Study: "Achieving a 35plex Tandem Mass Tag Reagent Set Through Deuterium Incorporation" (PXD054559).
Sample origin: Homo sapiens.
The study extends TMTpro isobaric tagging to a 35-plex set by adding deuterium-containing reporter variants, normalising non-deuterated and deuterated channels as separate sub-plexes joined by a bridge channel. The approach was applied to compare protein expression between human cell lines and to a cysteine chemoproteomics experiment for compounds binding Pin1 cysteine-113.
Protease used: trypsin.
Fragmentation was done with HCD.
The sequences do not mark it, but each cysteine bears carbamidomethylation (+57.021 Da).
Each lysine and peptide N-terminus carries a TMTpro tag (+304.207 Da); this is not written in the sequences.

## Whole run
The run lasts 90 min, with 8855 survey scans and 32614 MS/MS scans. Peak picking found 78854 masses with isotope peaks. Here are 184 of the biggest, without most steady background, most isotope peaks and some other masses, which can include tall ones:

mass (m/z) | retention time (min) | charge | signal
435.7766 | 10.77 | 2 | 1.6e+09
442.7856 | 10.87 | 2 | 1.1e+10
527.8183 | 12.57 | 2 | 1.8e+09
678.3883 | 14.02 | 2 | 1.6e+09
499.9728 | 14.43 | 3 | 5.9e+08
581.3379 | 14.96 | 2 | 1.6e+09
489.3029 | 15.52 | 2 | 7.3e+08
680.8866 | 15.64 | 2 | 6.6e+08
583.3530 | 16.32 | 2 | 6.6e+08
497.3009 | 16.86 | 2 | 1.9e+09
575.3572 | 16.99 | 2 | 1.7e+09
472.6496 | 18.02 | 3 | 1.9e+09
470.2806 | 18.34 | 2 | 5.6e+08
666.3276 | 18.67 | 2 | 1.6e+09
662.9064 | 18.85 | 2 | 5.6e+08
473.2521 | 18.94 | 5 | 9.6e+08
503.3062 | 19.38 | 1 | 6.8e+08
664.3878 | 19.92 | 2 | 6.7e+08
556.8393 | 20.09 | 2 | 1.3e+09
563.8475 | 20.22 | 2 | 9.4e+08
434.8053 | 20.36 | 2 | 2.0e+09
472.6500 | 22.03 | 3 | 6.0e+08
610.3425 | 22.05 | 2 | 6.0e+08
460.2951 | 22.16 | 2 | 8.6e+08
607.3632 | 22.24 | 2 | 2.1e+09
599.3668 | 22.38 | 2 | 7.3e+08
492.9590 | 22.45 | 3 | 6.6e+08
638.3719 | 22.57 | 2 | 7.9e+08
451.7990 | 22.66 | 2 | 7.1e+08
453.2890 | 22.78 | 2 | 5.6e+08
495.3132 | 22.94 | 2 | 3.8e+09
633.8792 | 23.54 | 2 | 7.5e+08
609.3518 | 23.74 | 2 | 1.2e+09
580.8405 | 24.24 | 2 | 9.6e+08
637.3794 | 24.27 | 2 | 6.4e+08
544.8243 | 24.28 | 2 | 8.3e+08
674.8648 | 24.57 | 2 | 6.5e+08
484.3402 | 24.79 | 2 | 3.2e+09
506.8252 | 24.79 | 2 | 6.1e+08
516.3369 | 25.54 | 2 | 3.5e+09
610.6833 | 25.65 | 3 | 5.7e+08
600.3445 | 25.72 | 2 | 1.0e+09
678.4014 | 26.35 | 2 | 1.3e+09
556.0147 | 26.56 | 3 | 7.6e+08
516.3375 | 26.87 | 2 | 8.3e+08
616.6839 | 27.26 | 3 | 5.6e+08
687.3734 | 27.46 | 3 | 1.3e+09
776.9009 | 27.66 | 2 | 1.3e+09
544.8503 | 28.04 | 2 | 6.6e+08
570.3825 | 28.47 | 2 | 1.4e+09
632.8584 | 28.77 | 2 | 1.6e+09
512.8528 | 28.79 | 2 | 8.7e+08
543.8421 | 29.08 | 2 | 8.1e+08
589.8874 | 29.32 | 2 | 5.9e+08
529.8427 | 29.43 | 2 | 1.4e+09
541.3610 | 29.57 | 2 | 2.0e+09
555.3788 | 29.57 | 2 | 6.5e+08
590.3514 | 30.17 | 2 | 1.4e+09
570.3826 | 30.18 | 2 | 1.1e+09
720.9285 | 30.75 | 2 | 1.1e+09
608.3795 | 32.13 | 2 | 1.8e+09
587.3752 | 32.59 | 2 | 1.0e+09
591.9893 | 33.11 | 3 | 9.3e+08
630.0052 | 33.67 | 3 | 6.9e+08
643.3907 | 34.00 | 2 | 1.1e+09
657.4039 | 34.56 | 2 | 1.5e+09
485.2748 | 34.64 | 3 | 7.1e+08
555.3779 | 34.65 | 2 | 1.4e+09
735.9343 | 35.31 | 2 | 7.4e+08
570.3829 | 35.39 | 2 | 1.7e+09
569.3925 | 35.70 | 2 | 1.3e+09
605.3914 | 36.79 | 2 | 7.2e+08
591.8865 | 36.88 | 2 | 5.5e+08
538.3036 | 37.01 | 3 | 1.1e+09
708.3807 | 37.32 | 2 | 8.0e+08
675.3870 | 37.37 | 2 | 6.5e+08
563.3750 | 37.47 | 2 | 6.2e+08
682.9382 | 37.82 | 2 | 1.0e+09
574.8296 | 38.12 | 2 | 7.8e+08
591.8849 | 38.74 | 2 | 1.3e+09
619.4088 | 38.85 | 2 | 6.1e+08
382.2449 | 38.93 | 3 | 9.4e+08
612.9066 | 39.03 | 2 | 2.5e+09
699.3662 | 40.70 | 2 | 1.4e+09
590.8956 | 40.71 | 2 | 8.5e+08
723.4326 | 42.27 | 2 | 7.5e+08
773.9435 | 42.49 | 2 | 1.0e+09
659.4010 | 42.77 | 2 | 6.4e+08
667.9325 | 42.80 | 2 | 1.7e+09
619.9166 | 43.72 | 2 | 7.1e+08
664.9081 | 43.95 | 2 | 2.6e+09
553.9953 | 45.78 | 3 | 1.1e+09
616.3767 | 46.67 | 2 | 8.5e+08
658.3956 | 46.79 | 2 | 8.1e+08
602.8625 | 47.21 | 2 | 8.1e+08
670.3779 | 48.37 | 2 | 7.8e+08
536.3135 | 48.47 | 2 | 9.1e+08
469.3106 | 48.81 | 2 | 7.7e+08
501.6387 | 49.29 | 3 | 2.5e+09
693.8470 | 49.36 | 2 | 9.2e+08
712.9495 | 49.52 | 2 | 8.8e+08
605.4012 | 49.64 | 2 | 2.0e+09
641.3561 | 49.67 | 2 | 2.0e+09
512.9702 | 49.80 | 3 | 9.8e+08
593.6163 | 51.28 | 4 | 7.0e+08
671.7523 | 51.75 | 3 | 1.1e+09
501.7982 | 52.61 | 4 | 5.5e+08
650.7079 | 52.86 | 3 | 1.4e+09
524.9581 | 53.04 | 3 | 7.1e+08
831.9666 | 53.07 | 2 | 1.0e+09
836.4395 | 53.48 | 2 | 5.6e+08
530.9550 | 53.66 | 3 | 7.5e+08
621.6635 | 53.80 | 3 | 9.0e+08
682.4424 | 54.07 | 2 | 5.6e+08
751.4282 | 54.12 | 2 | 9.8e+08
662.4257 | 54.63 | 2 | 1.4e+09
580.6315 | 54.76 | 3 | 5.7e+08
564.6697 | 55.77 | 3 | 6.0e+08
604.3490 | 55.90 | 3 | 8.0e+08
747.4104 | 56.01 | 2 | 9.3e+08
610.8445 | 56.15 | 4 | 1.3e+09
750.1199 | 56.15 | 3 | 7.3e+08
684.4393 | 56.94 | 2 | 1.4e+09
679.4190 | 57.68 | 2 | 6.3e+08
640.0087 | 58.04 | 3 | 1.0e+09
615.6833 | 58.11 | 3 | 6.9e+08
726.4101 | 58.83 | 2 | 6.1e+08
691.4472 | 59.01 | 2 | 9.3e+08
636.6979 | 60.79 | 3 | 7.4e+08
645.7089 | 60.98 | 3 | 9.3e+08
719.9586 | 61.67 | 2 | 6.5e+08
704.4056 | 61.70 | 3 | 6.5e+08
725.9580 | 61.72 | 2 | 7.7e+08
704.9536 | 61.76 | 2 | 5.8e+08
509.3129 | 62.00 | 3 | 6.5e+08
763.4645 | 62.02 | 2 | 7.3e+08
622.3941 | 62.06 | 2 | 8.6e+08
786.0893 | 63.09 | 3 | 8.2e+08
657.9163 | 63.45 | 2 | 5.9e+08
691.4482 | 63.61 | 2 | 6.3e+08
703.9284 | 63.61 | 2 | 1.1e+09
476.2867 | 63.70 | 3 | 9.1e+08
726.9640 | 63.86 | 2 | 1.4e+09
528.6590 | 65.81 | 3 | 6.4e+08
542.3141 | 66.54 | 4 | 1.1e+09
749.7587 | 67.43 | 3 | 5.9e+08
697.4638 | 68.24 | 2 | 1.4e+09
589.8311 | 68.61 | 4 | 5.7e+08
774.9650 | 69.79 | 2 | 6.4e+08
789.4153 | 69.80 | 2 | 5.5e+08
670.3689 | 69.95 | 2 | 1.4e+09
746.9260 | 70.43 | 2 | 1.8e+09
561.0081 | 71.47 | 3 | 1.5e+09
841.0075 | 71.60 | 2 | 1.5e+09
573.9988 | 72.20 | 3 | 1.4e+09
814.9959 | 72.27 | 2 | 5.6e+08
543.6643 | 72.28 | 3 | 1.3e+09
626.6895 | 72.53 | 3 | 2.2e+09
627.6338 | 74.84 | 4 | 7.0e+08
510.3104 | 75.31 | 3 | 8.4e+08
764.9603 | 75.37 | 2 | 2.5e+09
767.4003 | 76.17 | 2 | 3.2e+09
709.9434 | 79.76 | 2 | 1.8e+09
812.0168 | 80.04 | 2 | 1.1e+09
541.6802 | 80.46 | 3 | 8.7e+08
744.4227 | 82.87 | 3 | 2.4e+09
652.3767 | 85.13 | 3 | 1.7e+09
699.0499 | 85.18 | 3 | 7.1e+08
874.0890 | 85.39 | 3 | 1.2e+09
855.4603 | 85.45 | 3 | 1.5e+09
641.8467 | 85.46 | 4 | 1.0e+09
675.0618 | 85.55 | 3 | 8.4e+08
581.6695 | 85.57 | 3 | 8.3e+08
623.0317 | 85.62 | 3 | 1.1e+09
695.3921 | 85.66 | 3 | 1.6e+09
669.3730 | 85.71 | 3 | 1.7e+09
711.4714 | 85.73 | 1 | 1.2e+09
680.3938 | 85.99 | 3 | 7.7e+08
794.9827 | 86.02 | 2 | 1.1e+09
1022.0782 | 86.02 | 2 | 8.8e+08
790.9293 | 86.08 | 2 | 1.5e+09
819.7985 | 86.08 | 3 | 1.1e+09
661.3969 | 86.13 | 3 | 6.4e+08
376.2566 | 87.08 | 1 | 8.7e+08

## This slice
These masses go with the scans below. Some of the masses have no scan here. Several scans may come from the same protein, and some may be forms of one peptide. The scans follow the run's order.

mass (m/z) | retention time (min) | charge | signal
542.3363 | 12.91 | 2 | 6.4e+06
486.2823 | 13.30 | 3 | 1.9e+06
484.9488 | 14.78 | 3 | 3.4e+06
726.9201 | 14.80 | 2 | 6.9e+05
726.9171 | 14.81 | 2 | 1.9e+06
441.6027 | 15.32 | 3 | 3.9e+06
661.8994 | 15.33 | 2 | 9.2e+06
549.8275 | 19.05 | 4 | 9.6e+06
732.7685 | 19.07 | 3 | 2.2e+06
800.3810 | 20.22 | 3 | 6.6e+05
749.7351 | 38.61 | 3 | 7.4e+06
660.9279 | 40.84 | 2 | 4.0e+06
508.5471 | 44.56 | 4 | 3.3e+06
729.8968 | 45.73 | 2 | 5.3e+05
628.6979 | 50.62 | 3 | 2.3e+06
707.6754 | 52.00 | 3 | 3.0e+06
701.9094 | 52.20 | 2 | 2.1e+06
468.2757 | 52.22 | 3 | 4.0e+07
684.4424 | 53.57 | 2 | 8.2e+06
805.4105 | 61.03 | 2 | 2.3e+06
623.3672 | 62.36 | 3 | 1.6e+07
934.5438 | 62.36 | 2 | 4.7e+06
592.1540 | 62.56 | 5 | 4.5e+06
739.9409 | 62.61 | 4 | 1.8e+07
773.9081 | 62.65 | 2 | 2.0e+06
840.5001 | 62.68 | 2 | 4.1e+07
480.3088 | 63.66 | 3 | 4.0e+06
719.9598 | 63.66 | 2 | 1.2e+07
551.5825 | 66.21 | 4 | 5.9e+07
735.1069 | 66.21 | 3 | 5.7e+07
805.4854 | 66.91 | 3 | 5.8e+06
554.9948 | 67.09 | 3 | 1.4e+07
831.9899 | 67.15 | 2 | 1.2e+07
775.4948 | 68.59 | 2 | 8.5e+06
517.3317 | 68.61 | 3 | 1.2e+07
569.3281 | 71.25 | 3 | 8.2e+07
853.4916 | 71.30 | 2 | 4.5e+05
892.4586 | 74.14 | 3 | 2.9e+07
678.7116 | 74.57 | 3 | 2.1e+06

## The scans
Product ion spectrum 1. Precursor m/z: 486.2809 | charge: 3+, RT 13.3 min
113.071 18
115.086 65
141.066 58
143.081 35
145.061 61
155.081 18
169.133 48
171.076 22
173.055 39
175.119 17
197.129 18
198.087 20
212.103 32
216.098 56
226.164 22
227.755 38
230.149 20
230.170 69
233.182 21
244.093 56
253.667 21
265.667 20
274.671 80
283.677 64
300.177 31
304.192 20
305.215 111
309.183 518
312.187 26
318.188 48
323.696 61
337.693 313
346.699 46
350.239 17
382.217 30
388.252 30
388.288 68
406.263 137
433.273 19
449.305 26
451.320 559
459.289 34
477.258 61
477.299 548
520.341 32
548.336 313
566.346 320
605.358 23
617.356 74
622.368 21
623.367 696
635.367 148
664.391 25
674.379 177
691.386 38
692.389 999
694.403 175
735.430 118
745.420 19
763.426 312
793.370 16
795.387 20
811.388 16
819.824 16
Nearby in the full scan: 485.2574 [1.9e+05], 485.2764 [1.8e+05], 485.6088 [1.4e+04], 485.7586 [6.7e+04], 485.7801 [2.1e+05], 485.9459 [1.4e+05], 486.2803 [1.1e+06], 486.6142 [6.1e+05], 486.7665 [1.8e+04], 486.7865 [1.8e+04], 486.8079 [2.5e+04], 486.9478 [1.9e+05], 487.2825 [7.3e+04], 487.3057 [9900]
Matches: {"TAASGAAGDK": "99%"}
From: Cytoskeleton-associated protein 5 (CKAP5, Q14008)
Fragment annotation: y1 451.32, y1²⁺ 226.16, y2 566.35, y2²⁺ 283.68, y3 623.37, y3²⁺ 312.19, y4 694.40, b1 406.26, b2 477.30, b3 548.34, b4 635.37, b5 692.39, b6 763.43, y2-H2O²⁺ 274.67, y3-H2O 605.36, b2-H2O 459.29, b4-H2O 617.36, b5-H2O 674.38, b6-H2O 745.42, a2 449.31, a3 520.34, a5 664.39, a6 735.43, internal AA-CO 115.09, internal AA 143.08, internal SG 145.06, internal GD 173.06, internal ASG-H2O 198.09, internal ASG 216.10, internal AGD 244.09, tag ion 305.22

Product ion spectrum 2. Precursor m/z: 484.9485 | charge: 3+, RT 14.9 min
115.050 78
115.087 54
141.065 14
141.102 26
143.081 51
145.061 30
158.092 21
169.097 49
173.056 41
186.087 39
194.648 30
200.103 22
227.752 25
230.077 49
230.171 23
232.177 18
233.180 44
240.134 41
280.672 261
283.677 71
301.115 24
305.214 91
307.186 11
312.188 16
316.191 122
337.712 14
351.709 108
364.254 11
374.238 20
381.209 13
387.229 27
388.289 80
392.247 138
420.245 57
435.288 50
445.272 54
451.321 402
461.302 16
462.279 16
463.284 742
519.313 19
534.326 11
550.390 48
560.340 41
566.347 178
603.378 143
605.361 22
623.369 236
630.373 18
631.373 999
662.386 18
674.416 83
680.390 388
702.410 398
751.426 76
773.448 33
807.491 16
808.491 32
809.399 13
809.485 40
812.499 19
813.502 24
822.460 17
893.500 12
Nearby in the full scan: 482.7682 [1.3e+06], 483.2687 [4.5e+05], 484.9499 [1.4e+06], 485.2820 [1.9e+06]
Matches: {"SAPAAAGGDK": "99%"}
From: Neurabin-2 (PPP1R9B, Q96SB3)
Fragment annotation: y1 451.32, y2 566.35, y2²⁺ 283.68, y3 623.37, y3²⁺ 312.19, y4 680.39, y5 751.43, y6 822.46, y7 893.50, b1 392.25, b2 463.28, b3 560.34, b4 631.37, b5 702.41, b6 773.45, y3-H2O 605.36, y4-H2O 662.39, b2-H2O 445.27, a1 364.25, a2 435.29, a4 603.38, a5 674.42, internal GG 115.05, internal AA-CO 115.09, internal AP-CO 141.10, internal AA 143.08, internal GD-CO 145.06, internal AP 169.10, internal GD 173.06, internal AGG 186.09, internal AAG 200.10, internal GGD 230.08, internal APA 240.13, internal AGGD 301.12, tag ion 305.21

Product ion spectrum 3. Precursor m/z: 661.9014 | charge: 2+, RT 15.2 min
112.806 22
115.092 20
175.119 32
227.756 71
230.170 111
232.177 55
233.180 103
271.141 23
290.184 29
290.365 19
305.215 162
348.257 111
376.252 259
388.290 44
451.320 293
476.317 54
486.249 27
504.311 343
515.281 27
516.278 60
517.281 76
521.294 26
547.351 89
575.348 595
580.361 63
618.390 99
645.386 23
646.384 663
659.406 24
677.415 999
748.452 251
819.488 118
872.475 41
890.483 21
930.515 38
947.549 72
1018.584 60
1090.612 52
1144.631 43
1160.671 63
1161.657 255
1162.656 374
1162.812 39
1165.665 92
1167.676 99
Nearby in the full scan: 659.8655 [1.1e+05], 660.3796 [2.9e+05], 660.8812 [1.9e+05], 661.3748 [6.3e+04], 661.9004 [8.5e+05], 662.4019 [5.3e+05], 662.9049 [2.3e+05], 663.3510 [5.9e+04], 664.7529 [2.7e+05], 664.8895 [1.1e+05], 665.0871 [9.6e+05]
Matches: {"AQAAPEK": "99%"}
From: Neurabin-2 (PPP1R9B, Q96SB3)
Fragment annotation: y1 451.32, y2 580.36, y3 677.42, y4 748.45, y5 819.49, y6 947.55, b1 376.25, b2 504.31, b3 575.35, b4 646.38, b6 872.48, y3-H2O 659.41, y6-NH3 930.52, a1 348.26, a2 476.32, a3 547.35, a4 618.39, internal QAA 271.14, tag ion 305.22

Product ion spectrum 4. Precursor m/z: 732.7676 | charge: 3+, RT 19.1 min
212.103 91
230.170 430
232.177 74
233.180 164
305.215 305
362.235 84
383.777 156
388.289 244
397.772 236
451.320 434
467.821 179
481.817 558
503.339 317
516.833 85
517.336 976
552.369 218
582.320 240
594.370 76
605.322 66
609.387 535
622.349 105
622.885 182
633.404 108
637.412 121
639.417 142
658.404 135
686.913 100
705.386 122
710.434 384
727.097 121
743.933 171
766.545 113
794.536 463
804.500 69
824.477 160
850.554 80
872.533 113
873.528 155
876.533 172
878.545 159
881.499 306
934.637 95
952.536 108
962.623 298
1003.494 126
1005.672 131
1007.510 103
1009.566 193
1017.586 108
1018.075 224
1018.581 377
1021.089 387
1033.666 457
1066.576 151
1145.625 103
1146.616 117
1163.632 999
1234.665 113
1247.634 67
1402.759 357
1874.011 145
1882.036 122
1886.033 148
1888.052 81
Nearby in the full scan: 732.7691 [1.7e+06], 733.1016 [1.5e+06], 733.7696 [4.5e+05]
Matches: {"GKPAAPGGAGNTGTK": "99%"}
From: Cytoskeleton-associated protein 5 (CKAP5, Q14008)
Fragment annotation: y1 451.32, y2 552.37, y3 609.39, y4 710.43, y5 824.48, y6 881.50, y7 952.54, y8 1009.57, y9 1066.58, y10 1163.63, y10²⁺ 582.32, y11 1234.67, y13 1402.76, b1 362.24, b2 794.54, b2²⁺ 397.77, b4 962.62, b4²⁺ 481.82, b5 1033.67, b5²⁺ 517.34, b7²⁺ 594.37, b8²⁺ 622.89, b9²⁺ 658.40, b10²⁺ 686.91, b11²⁺ 743.93, y10-H2O 1145.63, y10-NH3 1146.62, a2 766.55, a4 934.64, a5 1005.67, precursor-NH3³⁺ 727.10, internal PGG 212.10, tag ion 305.22

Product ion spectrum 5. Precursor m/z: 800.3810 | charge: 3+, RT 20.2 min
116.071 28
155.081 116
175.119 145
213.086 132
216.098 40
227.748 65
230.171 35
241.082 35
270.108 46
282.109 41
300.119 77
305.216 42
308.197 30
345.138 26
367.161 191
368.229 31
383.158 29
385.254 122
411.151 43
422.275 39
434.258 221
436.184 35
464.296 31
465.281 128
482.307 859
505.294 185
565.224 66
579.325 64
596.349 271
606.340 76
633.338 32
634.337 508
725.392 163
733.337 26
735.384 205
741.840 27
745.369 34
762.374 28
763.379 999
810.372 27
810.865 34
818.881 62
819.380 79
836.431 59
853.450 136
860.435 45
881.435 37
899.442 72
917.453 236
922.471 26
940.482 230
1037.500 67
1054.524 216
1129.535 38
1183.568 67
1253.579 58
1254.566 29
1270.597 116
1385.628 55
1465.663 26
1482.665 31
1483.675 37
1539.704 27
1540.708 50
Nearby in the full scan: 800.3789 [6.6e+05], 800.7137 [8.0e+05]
Matches: {"EAEEPGPDSENSQENPPLR": "99%"}
From: MAP kinase-activating death domain protein (MADD, Q8WXG6)
Fragment annotation: y1 175.12, y3 385.25, y4 482.31, y5 596.35, y6 725.39, y7 853.45, y8 940.48, y9 1054.52, y10 1183.57, y11 1270.60, y12 1385.63, y13 1482.67, y13²⁺ 741.84, y14 1539.70, y15²⁺ 818.88, b1 434.26, b2 505.29, b3 634.34, b4 763.38, b5 860.44, b6 917.45, b8 1129.54, y3-NH3 368.23, y4-H2O 464.30, y4-NH3 465.28, y5-NH3 579.33, y7-NH3 836.43, y8-H2O 922.47, y9-NH3 1037.50, y11-NH3 1253.58, y13-NH3 1465.66, y13-NH3²⁺ 733.34, y15-NH3²⁺ 810.37, b4-H2O 745.37, b6-H2O 899.44, a3 606.34, a4 735.38, internal PG 155.08, internal PD 213.09, internal SQ 216.10, internal GPD 270.11, internal PDS-H2O 282.11, internal PDS 300.12, internal PPL 308.20, internal SQE 345.14, internal PGPD 367.16, tag ion 305.22, y15²⁺ M+1 819.38, y13 M+1 1483.68

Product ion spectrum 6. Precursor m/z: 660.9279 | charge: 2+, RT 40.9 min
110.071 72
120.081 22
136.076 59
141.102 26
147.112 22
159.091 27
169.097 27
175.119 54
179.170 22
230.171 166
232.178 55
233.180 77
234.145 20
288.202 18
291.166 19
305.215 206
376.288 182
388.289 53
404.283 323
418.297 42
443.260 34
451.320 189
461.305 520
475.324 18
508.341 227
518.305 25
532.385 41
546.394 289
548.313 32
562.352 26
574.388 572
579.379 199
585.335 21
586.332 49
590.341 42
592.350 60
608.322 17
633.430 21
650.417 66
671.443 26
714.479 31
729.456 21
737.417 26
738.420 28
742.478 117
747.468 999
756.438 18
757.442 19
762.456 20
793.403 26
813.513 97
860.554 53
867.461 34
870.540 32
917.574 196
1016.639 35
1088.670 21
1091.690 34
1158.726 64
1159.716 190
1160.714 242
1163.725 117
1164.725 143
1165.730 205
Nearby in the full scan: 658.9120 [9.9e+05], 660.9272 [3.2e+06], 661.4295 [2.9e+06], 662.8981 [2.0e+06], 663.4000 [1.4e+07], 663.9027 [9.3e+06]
Matches: {"VGLPAAGK": "99%"}
From: Heterogeneous nuclear ribonucleoprotein U-like protein 1 (HNRNPUL1, Q9BUJ2)
Fragment annotation: y1 451.32, y2 508.34, y3 579.38, y4 650.42, y5 747.47, y6 860.55, y7 917.57, b1 404.28, b2 461.31, b3 574.39, b4 671.44, b5 742.48, b6 813.51, b7 870.54, y3-NH3 562.35, a1 376.29, a3 546.39, a5 714.48, internal PA-CO 141.10, internal PA 169.10, tag ion 305.22

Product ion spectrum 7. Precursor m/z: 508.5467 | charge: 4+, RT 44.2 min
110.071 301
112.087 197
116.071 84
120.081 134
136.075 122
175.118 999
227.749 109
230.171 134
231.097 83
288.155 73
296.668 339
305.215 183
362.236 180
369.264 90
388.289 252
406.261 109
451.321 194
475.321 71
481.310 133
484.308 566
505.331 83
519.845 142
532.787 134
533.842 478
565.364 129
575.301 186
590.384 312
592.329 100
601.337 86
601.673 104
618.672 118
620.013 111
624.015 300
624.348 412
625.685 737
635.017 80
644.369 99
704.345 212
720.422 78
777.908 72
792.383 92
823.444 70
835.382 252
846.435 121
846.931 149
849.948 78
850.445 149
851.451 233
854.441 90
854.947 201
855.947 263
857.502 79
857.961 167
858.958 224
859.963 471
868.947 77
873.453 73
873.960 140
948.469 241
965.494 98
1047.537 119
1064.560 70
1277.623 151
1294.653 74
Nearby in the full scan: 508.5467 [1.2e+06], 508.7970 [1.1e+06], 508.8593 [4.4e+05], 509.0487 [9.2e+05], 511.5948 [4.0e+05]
Matches: {"KTEVLMENFRR": "99%"}
From: RuvB-like 1 (RUVBL1, Q9Y265)
Fragment annotation: y1 175.12, y4 592.33, y4²⁺ 296.67, y7 965.49, y8 1064.56, y8²⁺ 532.79, y10 1294.65, b1²⁺ 369.26, b3²⁺ 484.31, b4²⁺ 533.84, b5²⁺ 590.38, b7²⁺ 720.42, y4-NH3 575.30, y4-NH3²⁺ 288.16, y5-NH3 704.35, y6-NH3 835.38, y7-NH3 948.47, y8-NH3 1047.54, y10-NH3 1277.62, Imm-R-NH3 112.09, Imm-F 120.08, tag ion 305.22

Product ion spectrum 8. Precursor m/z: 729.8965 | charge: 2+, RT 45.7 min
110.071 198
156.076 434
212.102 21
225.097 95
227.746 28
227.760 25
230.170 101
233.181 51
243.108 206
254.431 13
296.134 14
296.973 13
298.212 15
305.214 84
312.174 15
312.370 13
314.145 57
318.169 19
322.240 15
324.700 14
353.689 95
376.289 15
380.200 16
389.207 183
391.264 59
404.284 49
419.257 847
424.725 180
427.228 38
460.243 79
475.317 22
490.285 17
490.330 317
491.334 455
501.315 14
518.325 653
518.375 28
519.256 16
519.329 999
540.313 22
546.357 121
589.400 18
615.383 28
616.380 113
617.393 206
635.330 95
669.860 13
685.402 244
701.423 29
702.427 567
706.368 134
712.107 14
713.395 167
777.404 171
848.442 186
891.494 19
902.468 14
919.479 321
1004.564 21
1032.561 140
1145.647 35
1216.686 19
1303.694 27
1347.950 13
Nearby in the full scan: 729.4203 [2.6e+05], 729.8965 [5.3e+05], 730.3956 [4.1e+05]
Matches: {"NTDAAAALLASH": "99%"}
From: Neurogenic locus notch homolog protein 2 (NOTCH2, Q04721)
Fragment annotation: y1 156.08, y2 243.11, y3 314.15, y4 427.23, y5 540.31, b1 419.26, b3 635.33, b4 706.37, b5 777.40, b6 848.44, b7 919.48, b8 1032.56, b9 1145.65, b10 1216.69, y2-H2O 225.10, y3-H2O 296.13, a1 391.26, a8 1004.56, internal ALL 298.21, Imm-H 110.07, tag ion 305.21

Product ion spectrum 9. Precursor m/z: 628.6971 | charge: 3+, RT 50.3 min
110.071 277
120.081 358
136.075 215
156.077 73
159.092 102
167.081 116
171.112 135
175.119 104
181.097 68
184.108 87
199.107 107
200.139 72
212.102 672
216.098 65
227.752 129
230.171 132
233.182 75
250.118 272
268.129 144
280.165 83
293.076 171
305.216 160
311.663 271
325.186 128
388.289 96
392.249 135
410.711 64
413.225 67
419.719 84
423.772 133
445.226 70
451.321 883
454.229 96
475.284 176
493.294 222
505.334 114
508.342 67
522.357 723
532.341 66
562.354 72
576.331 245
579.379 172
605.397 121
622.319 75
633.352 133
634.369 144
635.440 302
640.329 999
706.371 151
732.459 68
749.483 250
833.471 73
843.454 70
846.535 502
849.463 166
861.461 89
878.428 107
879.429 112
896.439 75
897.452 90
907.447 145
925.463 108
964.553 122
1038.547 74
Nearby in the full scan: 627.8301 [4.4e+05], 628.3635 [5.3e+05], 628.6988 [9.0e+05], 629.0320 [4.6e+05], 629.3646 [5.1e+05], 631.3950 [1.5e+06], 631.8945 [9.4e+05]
Matches: {"STM[+15.9949]PTSLPNLAK": "99%"}
From: Neurogenic locus notch homolog protein 2 (NOTCH2, Q04721)
Fragment annotation: y1 451.32, y2 522.36, y3 635.44, y4 749.48, y5 846.54, y5²⁺ 423.77, b1 392.25, b2 493.29, b3 640.33, b6 925.46, b7 1038.55, y2-NH3 505.33, y4-NH3 732.46, b2-H2O 475.28, b3-CH4SO 576.33, b3-H2O 622.32, b6-CH4SO 861.46, b6-H2O 907.45, internal PT-CO 171.11, internal PT-H2O 181.10, internal PN-CO 184.11, internal PT 199.11, internal PN 212.10, internal LPN 325.19, tag ion 305.22

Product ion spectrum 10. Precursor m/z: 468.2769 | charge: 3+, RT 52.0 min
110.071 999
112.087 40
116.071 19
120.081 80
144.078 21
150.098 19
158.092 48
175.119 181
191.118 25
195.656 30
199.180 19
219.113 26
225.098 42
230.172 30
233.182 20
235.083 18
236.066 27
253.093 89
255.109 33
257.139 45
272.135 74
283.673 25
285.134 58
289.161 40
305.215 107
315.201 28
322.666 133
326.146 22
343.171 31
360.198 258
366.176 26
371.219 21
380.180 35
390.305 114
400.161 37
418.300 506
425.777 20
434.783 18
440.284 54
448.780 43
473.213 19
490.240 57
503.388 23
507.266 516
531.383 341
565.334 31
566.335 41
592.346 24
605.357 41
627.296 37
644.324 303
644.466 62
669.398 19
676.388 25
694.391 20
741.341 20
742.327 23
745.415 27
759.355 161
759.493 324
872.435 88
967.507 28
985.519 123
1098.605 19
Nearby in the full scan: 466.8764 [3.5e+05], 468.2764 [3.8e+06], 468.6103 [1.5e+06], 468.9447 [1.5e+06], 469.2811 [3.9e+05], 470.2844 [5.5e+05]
Matches: {"ILLDHFANR": "85%", "LLLDHFANR": "10%"}
The I/L forms fit the peaks equally well.
From: Neurogenic locus notch homolog protein 2 (NOTCH2, Q04721) (or a close relative)
Fragment annotation (best match): y1 175.12, y2 289.16, y3 360.20, y4 507.27, y5 644.32, y5²⁺ 322.67, y6 759.36, y6²⁺ 380.18, y7 872.44, y8 985.52, b1 418.30, b2 531.38, b3 644.47, b4 759.49, b5²⁺ 448.78, y1-NH3 158.09, y2-NH3 272.14, y3-NH3 343.17, y4-NH3 490.24, y5-NH3 627.30, y6-H2O 741.34, y6-NH3 742.33, y8-H2O 967.51, a1 390.31, a2 503.39, internal FA-CO 191.12, internal FA 219.11, internal DH-CO 225.10, internal DH 253.09, internal HF-CO 257.14, internal HF 285.13, internal LDH 366.18, internal DHF 400.16, Imm-H 110.07, Imm-R-NH3 112.09, Imm-F 120.08, tag ion 305.22

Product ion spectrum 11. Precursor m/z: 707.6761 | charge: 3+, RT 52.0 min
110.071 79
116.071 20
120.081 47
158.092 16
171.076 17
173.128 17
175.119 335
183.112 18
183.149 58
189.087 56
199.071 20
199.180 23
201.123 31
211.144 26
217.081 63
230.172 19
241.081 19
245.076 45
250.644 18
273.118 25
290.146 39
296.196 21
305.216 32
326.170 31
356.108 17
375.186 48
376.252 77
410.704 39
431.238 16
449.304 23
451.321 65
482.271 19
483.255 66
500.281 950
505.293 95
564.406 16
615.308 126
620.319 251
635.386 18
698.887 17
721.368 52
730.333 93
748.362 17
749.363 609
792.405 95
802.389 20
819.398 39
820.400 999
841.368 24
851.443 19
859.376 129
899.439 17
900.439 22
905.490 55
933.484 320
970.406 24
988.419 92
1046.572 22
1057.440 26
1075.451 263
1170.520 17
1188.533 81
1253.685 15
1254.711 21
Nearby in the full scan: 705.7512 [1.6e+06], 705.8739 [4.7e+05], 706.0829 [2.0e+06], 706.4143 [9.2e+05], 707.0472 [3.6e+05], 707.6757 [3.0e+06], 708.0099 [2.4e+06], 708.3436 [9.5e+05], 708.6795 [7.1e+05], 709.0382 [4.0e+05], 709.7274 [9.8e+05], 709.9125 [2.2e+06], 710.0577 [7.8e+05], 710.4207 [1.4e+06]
Matches: {"AEDEALLSEEDDPIDR": "99%"}
From: Neurogenic locus notch homolog protein 2 (NOTCH2, Q04721)
Fragment annotation: y1 175.12, y2 290.15, y4 500.28, y4²⁺ 250.64, y5 615.31, y6 730.33, y7 859.38, y8 988.42, y9 1075.45, y10 1188.53, b1 376.25, b2 505.29, b3 620.32, b4 749.36, b5 820.40, b6 933.48, b7 1046.57, y1-NH3 158.09, y2-NH3 273.12, y4-H2O 482.27, y4-NH3 483.26, y7-H2O 841.37, y8-H2O 970.41, y9-H2O 1057.44, y10-H2O 1170.52, b5-H2O 802.39, a4 721.37, a5 792.41, a6 905.49, internal LS-CO 173.13, internal LS-H2O 183.11, internal PI-CO 183.15, internal SE-CO 189.09, internal SE-H2O 199.07, internal LS 201.12, internal PI 211.14, internal SE 217.08, internal ED 245.08, internal DPI 326.17, tag ion 305.22

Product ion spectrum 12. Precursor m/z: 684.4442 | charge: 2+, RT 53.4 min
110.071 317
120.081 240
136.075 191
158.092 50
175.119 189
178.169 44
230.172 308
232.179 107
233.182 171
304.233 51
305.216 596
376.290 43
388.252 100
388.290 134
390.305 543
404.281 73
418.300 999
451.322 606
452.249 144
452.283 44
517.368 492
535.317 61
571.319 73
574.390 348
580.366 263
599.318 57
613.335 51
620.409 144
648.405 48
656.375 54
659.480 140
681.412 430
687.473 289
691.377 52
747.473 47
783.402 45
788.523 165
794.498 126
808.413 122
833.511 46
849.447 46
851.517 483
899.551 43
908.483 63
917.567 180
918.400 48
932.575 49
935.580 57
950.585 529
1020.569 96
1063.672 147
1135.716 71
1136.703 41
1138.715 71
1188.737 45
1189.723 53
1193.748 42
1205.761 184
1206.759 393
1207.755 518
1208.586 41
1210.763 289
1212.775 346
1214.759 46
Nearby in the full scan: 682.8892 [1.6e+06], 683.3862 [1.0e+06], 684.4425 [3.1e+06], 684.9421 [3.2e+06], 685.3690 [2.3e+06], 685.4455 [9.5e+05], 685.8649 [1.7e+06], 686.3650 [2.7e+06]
Matches: {"IVGLTEK": "85%", "LVGLTEK": "10%"}
The I/L forms fit the peaks equally well.
From: Chromosome-associated kinesin KIF4A (KIF4A, O95239) (or a close relative)
Fragment annotation (best match): y1 451.32, y2 580.37, y3 681.41, y4 794.50, y5 851.52, y6 950.59, b1 418.30, b2 517.37, b3 574.39, b4 687.47, b5 788.52, b6 917.57, y5-H2O 833.51, y6-H2O 932.58, b6-H2O 899.55, a1 390.31, a4 659.48, tag ion 305.22

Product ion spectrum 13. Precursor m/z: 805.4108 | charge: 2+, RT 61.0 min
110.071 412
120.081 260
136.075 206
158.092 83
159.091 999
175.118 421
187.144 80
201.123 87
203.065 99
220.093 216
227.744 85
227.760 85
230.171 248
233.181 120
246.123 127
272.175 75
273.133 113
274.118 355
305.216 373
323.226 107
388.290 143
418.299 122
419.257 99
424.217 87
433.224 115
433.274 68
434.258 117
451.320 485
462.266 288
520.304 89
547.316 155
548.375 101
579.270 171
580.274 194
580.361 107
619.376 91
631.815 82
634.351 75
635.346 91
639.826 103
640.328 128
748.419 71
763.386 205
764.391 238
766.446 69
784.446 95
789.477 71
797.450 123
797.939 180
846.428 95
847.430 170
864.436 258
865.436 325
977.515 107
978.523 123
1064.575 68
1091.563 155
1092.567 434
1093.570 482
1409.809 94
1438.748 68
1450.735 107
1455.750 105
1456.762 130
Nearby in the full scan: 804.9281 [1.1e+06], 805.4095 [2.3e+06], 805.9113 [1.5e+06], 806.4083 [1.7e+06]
Matches: {"NQSETLNWLSN": "99%"}
From: Cytoskeleton-associated protein 5 (CKAP5, Q14008)
Fragment annotation: y2 220.09, y7 847.43, b1 419.26, b2 547.32, b3 634.35, b4 763.39, b5 864.44, b6 977.52, b7 1091.56, y2-NH3 203.07, b5-H2O 846.43, Imm-W 159.09, tag ion 305.22, b6 M+1 978.52

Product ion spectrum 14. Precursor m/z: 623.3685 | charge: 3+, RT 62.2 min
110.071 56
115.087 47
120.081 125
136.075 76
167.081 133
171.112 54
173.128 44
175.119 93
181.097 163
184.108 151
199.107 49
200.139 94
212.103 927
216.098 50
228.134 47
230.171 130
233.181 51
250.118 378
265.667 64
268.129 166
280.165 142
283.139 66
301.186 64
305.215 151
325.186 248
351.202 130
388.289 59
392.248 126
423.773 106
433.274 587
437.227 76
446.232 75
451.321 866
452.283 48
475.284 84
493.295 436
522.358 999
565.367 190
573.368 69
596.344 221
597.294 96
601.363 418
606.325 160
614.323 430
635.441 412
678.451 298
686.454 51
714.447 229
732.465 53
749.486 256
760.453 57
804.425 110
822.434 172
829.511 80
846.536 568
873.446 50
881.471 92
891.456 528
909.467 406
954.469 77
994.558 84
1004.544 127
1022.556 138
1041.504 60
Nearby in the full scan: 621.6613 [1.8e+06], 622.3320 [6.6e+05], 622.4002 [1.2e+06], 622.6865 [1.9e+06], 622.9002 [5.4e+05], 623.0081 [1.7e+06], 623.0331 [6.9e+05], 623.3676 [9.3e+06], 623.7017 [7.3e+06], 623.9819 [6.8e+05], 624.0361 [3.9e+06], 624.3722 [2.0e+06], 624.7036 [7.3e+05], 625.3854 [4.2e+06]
Relative to scan 9, this peptide measures about 15.99 Da lighter. Shared peaks include scan 9's b1, b2, y1, y2, y3, y4, y5 and y5²⁺. Shifted by that mass: that scan's b6 to 909.47, b7 to 1022.56.
Matches: {"STMPTSLPNLAK": "90%"}
From: Neurogenic locus notch homolog protein 2 (NOTCH2, Q04721)
Fragment annotation: y1 451.32, y2 522.36, y3 635.44, y4 749.49, y5 846.54, y5²⁺ 423.77, b1 392.25, b2 493.30, b5 822.43, b6 909.47, b7 1022.56, y4-NH3 732.47, y5-NH3 829.51, b2-H2O 475.28, b3-H2O 606.33, b5-H2O 804.43, b6-H2O 891.46, b7-H2O 1004.54, a3 596.34, a6 881.47, a7 994.56, internal PT-CO 171.11, internal PT-H2O 181.10, internal PN-CO 184.11, internal PT 199.11, internal NL-CO 200.14, internal PN 212.10, internal NL 228.13, internal LPN 325.19, tag ion 305.22

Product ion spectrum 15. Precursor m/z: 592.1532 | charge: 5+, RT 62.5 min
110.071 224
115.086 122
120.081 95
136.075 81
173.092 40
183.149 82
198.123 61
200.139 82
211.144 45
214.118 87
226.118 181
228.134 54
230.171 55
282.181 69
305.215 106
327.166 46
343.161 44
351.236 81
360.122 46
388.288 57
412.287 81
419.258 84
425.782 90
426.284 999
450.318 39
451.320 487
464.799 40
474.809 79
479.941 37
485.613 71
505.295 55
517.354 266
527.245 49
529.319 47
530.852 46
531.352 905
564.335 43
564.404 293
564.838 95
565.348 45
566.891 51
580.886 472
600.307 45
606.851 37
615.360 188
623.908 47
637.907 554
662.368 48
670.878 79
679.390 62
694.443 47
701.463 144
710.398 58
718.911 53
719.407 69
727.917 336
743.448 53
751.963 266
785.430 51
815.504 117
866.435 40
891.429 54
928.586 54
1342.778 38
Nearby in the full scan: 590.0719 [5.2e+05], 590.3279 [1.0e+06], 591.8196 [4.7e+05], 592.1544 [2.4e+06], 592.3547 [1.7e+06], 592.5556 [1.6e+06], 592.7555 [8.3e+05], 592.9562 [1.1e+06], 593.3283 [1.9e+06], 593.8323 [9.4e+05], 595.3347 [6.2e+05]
Matches: {"NKPIVNIDPQTAELNHLK": "99%"}
From: Chromosome-associated kinesin KIF4A (KIF4A, O95239)
Fragment annotation: y1 451.32, y2 564.40, y3 701.46, y3²⁺ 351.24, y4 815.50, y5 928.59, y5²⁺ 464.80, y6²⁺ 529.32, y7²⁺ 564.84, y8²⁺ 615.36, y9²⁺ 679.39, y10²⁺ 727.92, y10³⁺ 485.61, y11²⁺ 785.43, b1 419.26, b2²⁺ 426.28, b3²⁺ 474.81, b4²⁺ 531.35, b5²⁺ 580.89, b6²⁺ 637.91, b7²⁺ 694.44, b8²⁺ 751.96, y8-NH3²⁺ 606.85, y9-NH3²⁺ 670.88, y10-H2O²⁺ 718.91, y10-NH3²⁺ 719.41, b8-NH3²⁺ 743.45, internal TA 173.09, internal PI-CO 183.15, internal PQ-CO 198.12, internal NI-CO 200.14, internal PI 211.14, internal VN 214.12, internal PQ 226.12, internal NI 228.13, internal PQT 327.17, internal NID 343.16, internal PQTAE 527.25, Imm-H 110.07, tag ion 305.22

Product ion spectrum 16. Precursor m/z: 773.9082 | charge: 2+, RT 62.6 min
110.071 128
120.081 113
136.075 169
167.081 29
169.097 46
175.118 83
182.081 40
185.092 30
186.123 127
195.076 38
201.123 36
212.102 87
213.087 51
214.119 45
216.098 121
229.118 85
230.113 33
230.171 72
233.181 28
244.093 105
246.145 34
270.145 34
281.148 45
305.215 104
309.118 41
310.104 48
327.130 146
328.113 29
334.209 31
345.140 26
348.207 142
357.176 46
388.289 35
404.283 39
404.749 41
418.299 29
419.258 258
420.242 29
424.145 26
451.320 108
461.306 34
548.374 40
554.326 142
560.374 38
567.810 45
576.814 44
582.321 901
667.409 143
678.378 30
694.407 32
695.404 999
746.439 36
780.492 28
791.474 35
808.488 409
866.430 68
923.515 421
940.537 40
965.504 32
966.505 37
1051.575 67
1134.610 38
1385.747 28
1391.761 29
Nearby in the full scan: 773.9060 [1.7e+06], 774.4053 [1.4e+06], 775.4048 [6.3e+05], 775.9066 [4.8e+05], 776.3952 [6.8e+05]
Matches: {"NYILDQTNVY": "99%"}
From: Heterogeneous nuclear ribonucleoprotein U-like protein 1 (HNRNPUL1, Q9BUJ2)
Fragment annotation: y1 182.08, y2 281.15, b1 419.26, b2 582.32, b3 695.40, b4 808.49, b5 923.52, b6 1051.58, b3-NH3 678.38, b7-H2O 1134.61, a2 554.33, a3 667.41, a4 780.49, internal NV-CO 186.12, internal LD-CO 201.12, internal QT-H2O 212.10, internal NV 214.12, internal TN 216.10, internal LD 229.12, internal QT 230.11, internal DQ 244.09, internal DQT-H2O 327.13, internal DQT 345.14, internal LDQ 357.18, Imm-Y 136.08, tag ion 305.22

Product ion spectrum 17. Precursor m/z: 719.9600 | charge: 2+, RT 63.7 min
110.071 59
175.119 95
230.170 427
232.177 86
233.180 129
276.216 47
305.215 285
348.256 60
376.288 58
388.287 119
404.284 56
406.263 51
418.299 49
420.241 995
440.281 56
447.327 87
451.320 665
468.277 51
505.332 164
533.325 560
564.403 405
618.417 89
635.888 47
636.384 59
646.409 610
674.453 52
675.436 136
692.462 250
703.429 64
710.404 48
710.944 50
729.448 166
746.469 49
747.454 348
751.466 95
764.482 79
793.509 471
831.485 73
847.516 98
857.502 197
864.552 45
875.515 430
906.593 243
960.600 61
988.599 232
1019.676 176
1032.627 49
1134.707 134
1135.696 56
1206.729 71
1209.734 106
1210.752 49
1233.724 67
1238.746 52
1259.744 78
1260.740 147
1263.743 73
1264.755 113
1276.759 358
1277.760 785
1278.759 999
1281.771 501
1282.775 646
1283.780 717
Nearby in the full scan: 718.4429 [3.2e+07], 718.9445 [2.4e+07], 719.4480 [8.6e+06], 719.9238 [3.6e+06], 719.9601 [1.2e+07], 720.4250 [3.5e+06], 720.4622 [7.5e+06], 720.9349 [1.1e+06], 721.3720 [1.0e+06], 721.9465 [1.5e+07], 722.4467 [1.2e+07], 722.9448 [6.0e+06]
Matches: {"DILTQLK": "99%"}
From: RecQ-like DNA helicase BLM (BLM, P54132)
Fragment annotation: y1 451.32, y2 564.40, y3 692.46, y4 793.51, y5 906.59, y6 1019.68, b1 420.24, b2 533.33, b3 646.41, b4 747.45, b5 875.52, b6 988.60, y3-H2O 674.45, y3-NH3 675.44, b4-H2O 729.45, b5-H2O 857.50, a2 505.33, a3 618.42, a5 847.52, a6 960.60, tag ion 305.22

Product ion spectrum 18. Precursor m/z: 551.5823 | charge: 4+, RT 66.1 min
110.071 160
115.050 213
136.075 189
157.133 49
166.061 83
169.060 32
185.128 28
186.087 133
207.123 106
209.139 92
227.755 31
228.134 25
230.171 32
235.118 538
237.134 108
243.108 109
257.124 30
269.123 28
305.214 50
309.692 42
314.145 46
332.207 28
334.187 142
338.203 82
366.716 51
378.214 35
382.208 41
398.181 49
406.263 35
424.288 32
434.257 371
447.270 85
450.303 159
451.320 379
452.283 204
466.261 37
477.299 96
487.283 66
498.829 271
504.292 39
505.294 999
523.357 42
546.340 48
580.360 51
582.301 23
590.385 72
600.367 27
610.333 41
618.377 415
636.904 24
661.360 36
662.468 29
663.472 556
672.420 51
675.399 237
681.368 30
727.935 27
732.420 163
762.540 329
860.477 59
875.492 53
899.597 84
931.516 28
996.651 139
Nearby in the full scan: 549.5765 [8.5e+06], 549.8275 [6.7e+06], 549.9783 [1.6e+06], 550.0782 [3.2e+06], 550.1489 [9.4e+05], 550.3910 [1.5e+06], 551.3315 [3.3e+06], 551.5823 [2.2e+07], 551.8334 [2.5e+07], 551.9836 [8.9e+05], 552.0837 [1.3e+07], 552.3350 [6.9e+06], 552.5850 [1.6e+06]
Matches: {"EALGGQALYPHVLVK": "99%"}
From: Heterogeneous nuclear ribonucleoprotein U-like protein 1 (HNRNPUL1, Q9BUJ2)
Fragment annotation: y1 451.32, y3 663.47, y4 762.54, y5 899.60, y5²⁺ 450.30, y6 996.65, y6²⁺ 498.83, y7²⁺ 580.36, y8²⁺ 636.90, y9²⁺ 672.42, b1 434.26, b2 505.29, b3 618.38, b4 675.40, b5 732.42, b6 860.48, b7 931.52, y10-NH3²⁺ 727.94, b2-H2O 487.28, b3-H2O 600.37, a1 406.26, a2 477.30, a3 590.39, internal GG 115.05, internal AL-CO 157.13, internal AL 185.13, internal GQ 186.09, internal PH-CO 207.12, internal HV-CO 209.14, internal LGG 228.13, internal PH 235.12, internal HV 237.13, internal GGQ 243.11, internal GQA 257.12, internal GGQA 314.15, internal PHV 334.19, internal YPH 398.18, internal PHVL 447.27, internal PHVLV 546.34, Imm-H 110.07, Imm-Y 136.08, tag ion 305.21

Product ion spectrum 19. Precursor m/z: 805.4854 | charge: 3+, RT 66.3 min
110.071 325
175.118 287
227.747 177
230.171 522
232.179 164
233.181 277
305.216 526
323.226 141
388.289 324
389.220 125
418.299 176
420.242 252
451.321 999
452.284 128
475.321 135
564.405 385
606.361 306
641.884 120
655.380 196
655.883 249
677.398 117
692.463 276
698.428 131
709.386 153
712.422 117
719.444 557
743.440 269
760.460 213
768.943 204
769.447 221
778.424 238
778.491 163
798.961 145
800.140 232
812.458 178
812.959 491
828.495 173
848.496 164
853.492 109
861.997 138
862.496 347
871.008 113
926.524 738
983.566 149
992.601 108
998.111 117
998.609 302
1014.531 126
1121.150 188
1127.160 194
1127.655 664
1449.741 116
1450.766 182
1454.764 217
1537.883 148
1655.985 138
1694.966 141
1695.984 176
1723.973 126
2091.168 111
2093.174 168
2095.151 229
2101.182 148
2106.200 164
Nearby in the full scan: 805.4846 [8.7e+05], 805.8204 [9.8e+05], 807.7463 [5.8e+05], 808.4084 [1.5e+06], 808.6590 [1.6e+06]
Matches: {"DALRPPLQNINSVQLK": "99%"}
From: Cytoskeleton-associated protein 5 (CKAP5, Q14008)
Fragment annotation: y1 451.32, y2 564.41, y3 692.46, y6 992.60, y15²⁺ 998.11, b1 420.24, b4 760.46, b9²⁺ 655.38, b11²⁺ 768.94, b12²⁺ 812.46, b13²⁺ 862.00, b4-NH3 743.44, b13-NH3²⁺ 853.49, tag ion 305.22, b9²⁺ M+1 655.88, b11²⁺ M+1 769.45

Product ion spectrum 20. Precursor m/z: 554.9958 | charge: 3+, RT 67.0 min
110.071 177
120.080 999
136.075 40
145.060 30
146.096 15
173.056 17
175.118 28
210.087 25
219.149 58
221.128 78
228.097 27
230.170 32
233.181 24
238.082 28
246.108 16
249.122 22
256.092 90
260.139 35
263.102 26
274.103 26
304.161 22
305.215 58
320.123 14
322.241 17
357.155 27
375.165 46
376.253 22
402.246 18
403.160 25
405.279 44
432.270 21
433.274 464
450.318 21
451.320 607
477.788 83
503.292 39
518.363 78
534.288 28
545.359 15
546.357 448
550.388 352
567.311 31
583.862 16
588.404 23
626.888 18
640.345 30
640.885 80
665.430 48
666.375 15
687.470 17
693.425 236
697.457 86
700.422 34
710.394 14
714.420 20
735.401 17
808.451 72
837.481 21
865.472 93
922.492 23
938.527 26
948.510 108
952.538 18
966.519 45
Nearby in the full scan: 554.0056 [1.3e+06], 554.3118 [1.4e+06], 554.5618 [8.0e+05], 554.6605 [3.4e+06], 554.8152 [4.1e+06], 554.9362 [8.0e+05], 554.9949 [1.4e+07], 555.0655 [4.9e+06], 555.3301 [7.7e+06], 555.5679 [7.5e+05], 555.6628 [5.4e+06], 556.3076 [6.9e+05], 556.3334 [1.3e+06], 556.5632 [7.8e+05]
Matches: {"QIFN[+0.9840]GTFVK": "99%"}
From: Large ribosomal subunit protein uL30 (RPL7, P18124)
Fragment annotation: y1 451.32, y2 550.39, y3 697.46, b1 433.27, b2 546.36, b3 693.43, b4 808.45, b5 865.47, b6 966.52, y6-H2O 952.54, b6-H2O 948.51, a1 405.28, a2 518.36, a3 665.43, a5 837.48, a6 938.53, internal N[+0.9840]G-CO 145.06, internal N[+0.9840]G 173.06, internal TF-CO 221.13, internal TF 249.12, internal N[+0.9840]GT-H2O 256.09, internal FN[+0.9840] 263.10, internal N[+0.9840]GT 274.10, internal FN[+0.9840]G 320.12, Imm-F 120.08, tag ion 305.22

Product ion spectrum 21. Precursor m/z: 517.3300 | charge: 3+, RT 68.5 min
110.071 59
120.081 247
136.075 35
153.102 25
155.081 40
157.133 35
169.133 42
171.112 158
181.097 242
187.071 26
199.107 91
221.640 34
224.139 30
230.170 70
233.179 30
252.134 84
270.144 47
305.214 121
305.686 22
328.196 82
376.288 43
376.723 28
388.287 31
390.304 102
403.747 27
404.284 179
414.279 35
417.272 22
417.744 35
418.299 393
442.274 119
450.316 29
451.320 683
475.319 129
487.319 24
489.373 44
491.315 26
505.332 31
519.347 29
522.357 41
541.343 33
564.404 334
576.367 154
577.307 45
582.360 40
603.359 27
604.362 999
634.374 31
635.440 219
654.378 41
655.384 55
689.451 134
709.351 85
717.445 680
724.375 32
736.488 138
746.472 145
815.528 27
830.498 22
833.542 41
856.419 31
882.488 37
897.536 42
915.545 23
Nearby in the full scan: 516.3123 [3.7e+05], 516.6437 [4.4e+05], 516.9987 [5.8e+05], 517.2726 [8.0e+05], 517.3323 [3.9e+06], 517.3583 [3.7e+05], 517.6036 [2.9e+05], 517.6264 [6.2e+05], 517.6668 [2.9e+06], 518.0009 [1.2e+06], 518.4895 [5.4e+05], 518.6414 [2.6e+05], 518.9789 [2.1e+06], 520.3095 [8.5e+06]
Matches: {"IGELPTALK": "99%"}
From: Cytoskeleton-associated protein 5 (CKAP5, Q14008)
Fragment annotation: y1 451.32, y2 564.40, y3 635.44, y4 736.49, y5 833.54, y5²⁺ 417.27, b1 418.30, b2 475.32, b3 604.36, b4 717.45, b6 915.55, y5-H2O 815.53, b6-H2O 897.54, a1 390.30, a3 576.37, a4 689.45, internal PT-CO 171.11, internal PT-H2O 181.10, internal GE 187.07, internal PT 199.11, internal PTA-H2O 252.13, internal PTA 270.14, tag ion 305.21

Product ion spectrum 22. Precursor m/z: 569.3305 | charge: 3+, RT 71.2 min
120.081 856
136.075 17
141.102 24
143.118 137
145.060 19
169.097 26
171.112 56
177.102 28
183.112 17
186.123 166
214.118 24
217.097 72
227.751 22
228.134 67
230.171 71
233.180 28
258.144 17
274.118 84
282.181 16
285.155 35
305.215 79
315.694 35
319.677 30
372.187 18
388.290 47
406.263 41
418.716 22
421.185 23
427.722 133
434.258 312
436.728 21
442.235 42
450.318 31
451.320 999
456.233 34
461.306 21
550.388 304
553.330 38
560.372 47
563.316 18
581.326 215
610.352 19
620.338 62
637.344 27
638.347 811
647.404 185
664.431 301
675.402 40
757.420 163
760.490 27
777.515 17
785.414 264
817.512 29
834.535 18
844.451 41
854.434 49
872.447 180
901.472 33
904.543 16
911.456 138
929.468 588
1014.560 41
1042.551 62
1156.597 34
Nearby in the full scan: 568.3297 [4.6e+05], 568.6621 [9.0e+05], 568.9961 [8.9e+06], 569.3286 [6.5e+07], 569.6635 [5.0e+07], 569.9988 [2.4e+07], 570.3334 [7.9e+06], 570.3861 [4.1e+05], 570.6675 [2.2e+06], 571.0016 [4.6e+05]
Matches: {"EFGFSGLNVK": "99%"}
From: Cytoskeleton-associated protein 5 (CKAP5, Q14008)
Fragment annotation: y1 451.32, y2 550.39, y3 664.43, y4 777.52, y5 834.54, b1 434.26, b2 581.33, b3 638.35, b4 785.41, b5 872.45, b6 929.47, b7 1042.55, b8 1156.60, y3-NH3 647.40, y4-NH3 760.49, y5-NH3 817.51, y6-NH3 904.54, b3-H2O 620.34, b5-H2O 854.43, b6-H2O 911.46, a1 406.26, a2 553.33, a3 610.35, a4 757.42, a5 844.45, a6 901.47, a7 1014.56, internal GL-CO 143.12, internal SG 145.06, internal GL 171.11, internal NV-CO 186.12, internal NV 214.12, internal LN 228.13, internal SGL 258.14, internal GLN 285.16, internal SGLN 372.19, Imm-F 120.08, tag ion 305.22

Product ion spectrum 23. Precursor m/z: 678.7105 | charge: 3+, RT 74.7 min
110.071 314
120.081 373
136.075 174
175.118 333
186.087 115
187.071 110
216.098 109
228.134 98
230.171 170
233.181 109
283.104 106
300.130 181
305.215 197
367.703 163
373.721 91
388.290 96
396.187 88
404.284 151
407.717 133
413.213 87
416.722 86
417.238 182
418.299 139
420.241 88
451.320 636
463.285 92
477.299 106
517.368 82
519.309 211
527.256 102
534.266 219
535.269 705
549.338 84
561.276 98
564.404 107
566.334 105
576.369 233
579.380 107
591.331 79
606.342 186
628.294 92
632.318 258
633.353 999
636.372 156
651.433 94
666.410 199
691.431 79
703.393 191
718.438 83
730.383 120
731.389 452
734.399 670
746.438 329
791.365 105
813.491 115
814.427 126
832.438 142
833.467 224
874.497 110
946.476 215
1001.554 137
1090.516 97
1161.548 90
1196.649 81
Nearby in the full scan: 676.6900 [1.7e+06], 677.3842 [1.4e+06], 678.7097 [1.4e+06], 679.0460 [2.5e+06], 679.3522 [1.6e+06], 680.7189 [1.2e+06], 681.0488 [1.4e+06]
Matches: {"TAEQVVSMAFSQK": "99%"}
From: Cytoskeleton-associated protein 5 (CKAP5, Q14008)
Fragment annotation: y1 451.32, y2 579.38, y3 666.41, b2 477.30, b3 606.34, b4 734.40, b5 833.47, b7-H2O 1001.55, Imm-F 120.08, tag ion 305.22

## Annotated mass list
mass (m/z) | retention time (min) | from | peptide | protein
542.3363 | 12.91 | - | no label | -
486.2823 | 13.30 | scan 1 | TAASGAAGDK | CKAP5
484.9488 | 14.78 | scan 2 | SAPAAAGGDK | PPP1R9B
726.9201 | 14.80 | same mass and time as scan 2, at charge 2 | SAPAAAGGDK | PPP1R9B
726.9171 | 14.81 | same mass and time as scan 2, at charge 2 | SAPAAAGGDK | PPP1R9B
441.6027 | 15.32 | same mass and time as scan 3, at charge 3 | AQAAPEK | PPP1R9B
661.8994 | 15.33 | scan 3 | AQAAPEK | PPP1R9B
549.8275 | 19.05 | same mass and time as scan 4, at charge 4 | GKPAAPGGAGNTGTK | CKAP5
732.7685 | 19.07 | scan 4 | GKPAAPGGAGNTGTK | CKAP5
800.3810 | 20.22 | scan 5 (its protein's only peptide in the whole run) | EAEEPGPDSENSQENPPLR | MADD (rests on one peptide)
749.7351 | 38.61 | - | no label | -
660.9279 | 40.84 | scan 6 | VGLPAAGK | HNRNPUL1
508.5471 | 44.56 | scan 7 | KTEVLMENFRR | RUVBL1
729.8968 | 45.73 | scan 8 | NTDAAAALLASH | NOTCH2
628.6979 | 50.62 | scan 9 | STM[+15.9949]PTSLPNLAK | NOTCH2
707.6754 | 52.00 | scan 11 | AEDEALLSEEDDPIDR | NOTCH2
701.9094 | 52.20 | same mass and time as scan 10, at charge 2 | ILLDHFANR | NOTCH2 (or a close relative)
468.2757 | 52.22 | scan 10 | ILLDHFANR | NOTCH2 (or a close relative)
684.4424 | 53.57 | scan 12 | IVGLTEK | KIF4A (or a close relative)
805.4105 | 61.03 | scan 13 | NQSETLNWLSN | CKAP5
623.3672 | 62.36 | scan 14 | STMPTSLPNLAK | NOTCH2
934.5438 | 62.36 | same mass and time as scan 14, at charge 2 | STMPTSLPNLAK | NOTCH2
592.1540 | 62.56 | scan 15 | NKPIVNIDPQTAELNHLK | KIF4A
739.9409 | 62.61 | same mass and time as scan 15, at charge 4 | NKPIVNIDPQTAELNHLK | KIF4A
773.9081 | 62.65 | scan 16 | NYILDQTNVY | HNRNPUL1
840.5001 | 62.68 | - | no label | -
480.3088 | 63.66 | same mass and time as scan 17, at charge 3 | DILTQLK | BLM
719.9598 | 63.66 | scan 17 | DILTQLK | BLM
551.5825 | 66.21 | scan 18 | EALGGQALYPHVLVK | HNRNPUL1
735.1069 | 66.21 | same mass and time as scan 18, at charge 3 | EALGGQALYPHVLVK | HNRNPUL1
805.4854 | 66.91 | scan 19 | DALRPPLQNINSVQLK | CKAP5
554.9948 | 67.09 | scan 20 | QIFN[+0.9840]GTFVK | RPL7
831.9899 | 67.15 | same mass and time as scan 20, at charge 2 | QIFN[+0.9840]GTFVK | RPL7
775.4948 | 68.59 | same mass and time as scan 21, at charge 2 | IGELPTALK | CKAP5
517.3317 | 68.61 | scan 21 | IGELPTALK | CKAP5
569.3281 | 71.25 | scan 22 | EFGFSGLNVK | CKAP5
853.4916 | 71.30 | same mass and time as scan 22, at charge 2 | EFGFSGLNVK | CKAP5
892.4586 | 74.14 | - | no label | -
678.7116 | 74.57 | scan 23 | TAEQVVSMAFSQK | CKAP5

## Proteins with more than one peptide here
- Scans 1, 4, 13, 19, 21, 22 and 23: 7 peptides of Cytoskeleton-associated protein 5 (CKAP5, Q14008). These scans cover residues 197-212, 521-530, 558-572, 715-727, 731-741, 745-754 and 898-906 of its 2032 residues.
- Scans 2 and 3: 2 peptides of Neurabin-2 (PPP1R9B, Q96SB3). These scans cover residues 154-163 and 348-354 of its 817 residues.
- Scans 6, 16 and 18: 3 peptides of Heterogeneous nuclear ribonucleoprotein U-like protein 1 (HNRNPUL1, Q9BUJ2). These scans cover residues 361-375, 427-434 and 501-510 of its 856 residues.
- Scans 8, 9, 10, 11 and 14: 4 peptides of Neurogenic locus notch homolog protein 2 (NOTCH2, Q04721). These scans cover residues 1642-1653, 1771-1786, 2028-2036 and 2110-2121 of its 2471 residues. 1 of the peptides could also come from a close relative.
- Scans 12 and 15: 2 peptides of Chromosome-associated kinesin KIF4A (KIF4A, O95239). These scans cover residues 173-179 and 338-355 of its 1232 residues. 1 of the peptides could also come from a close relative.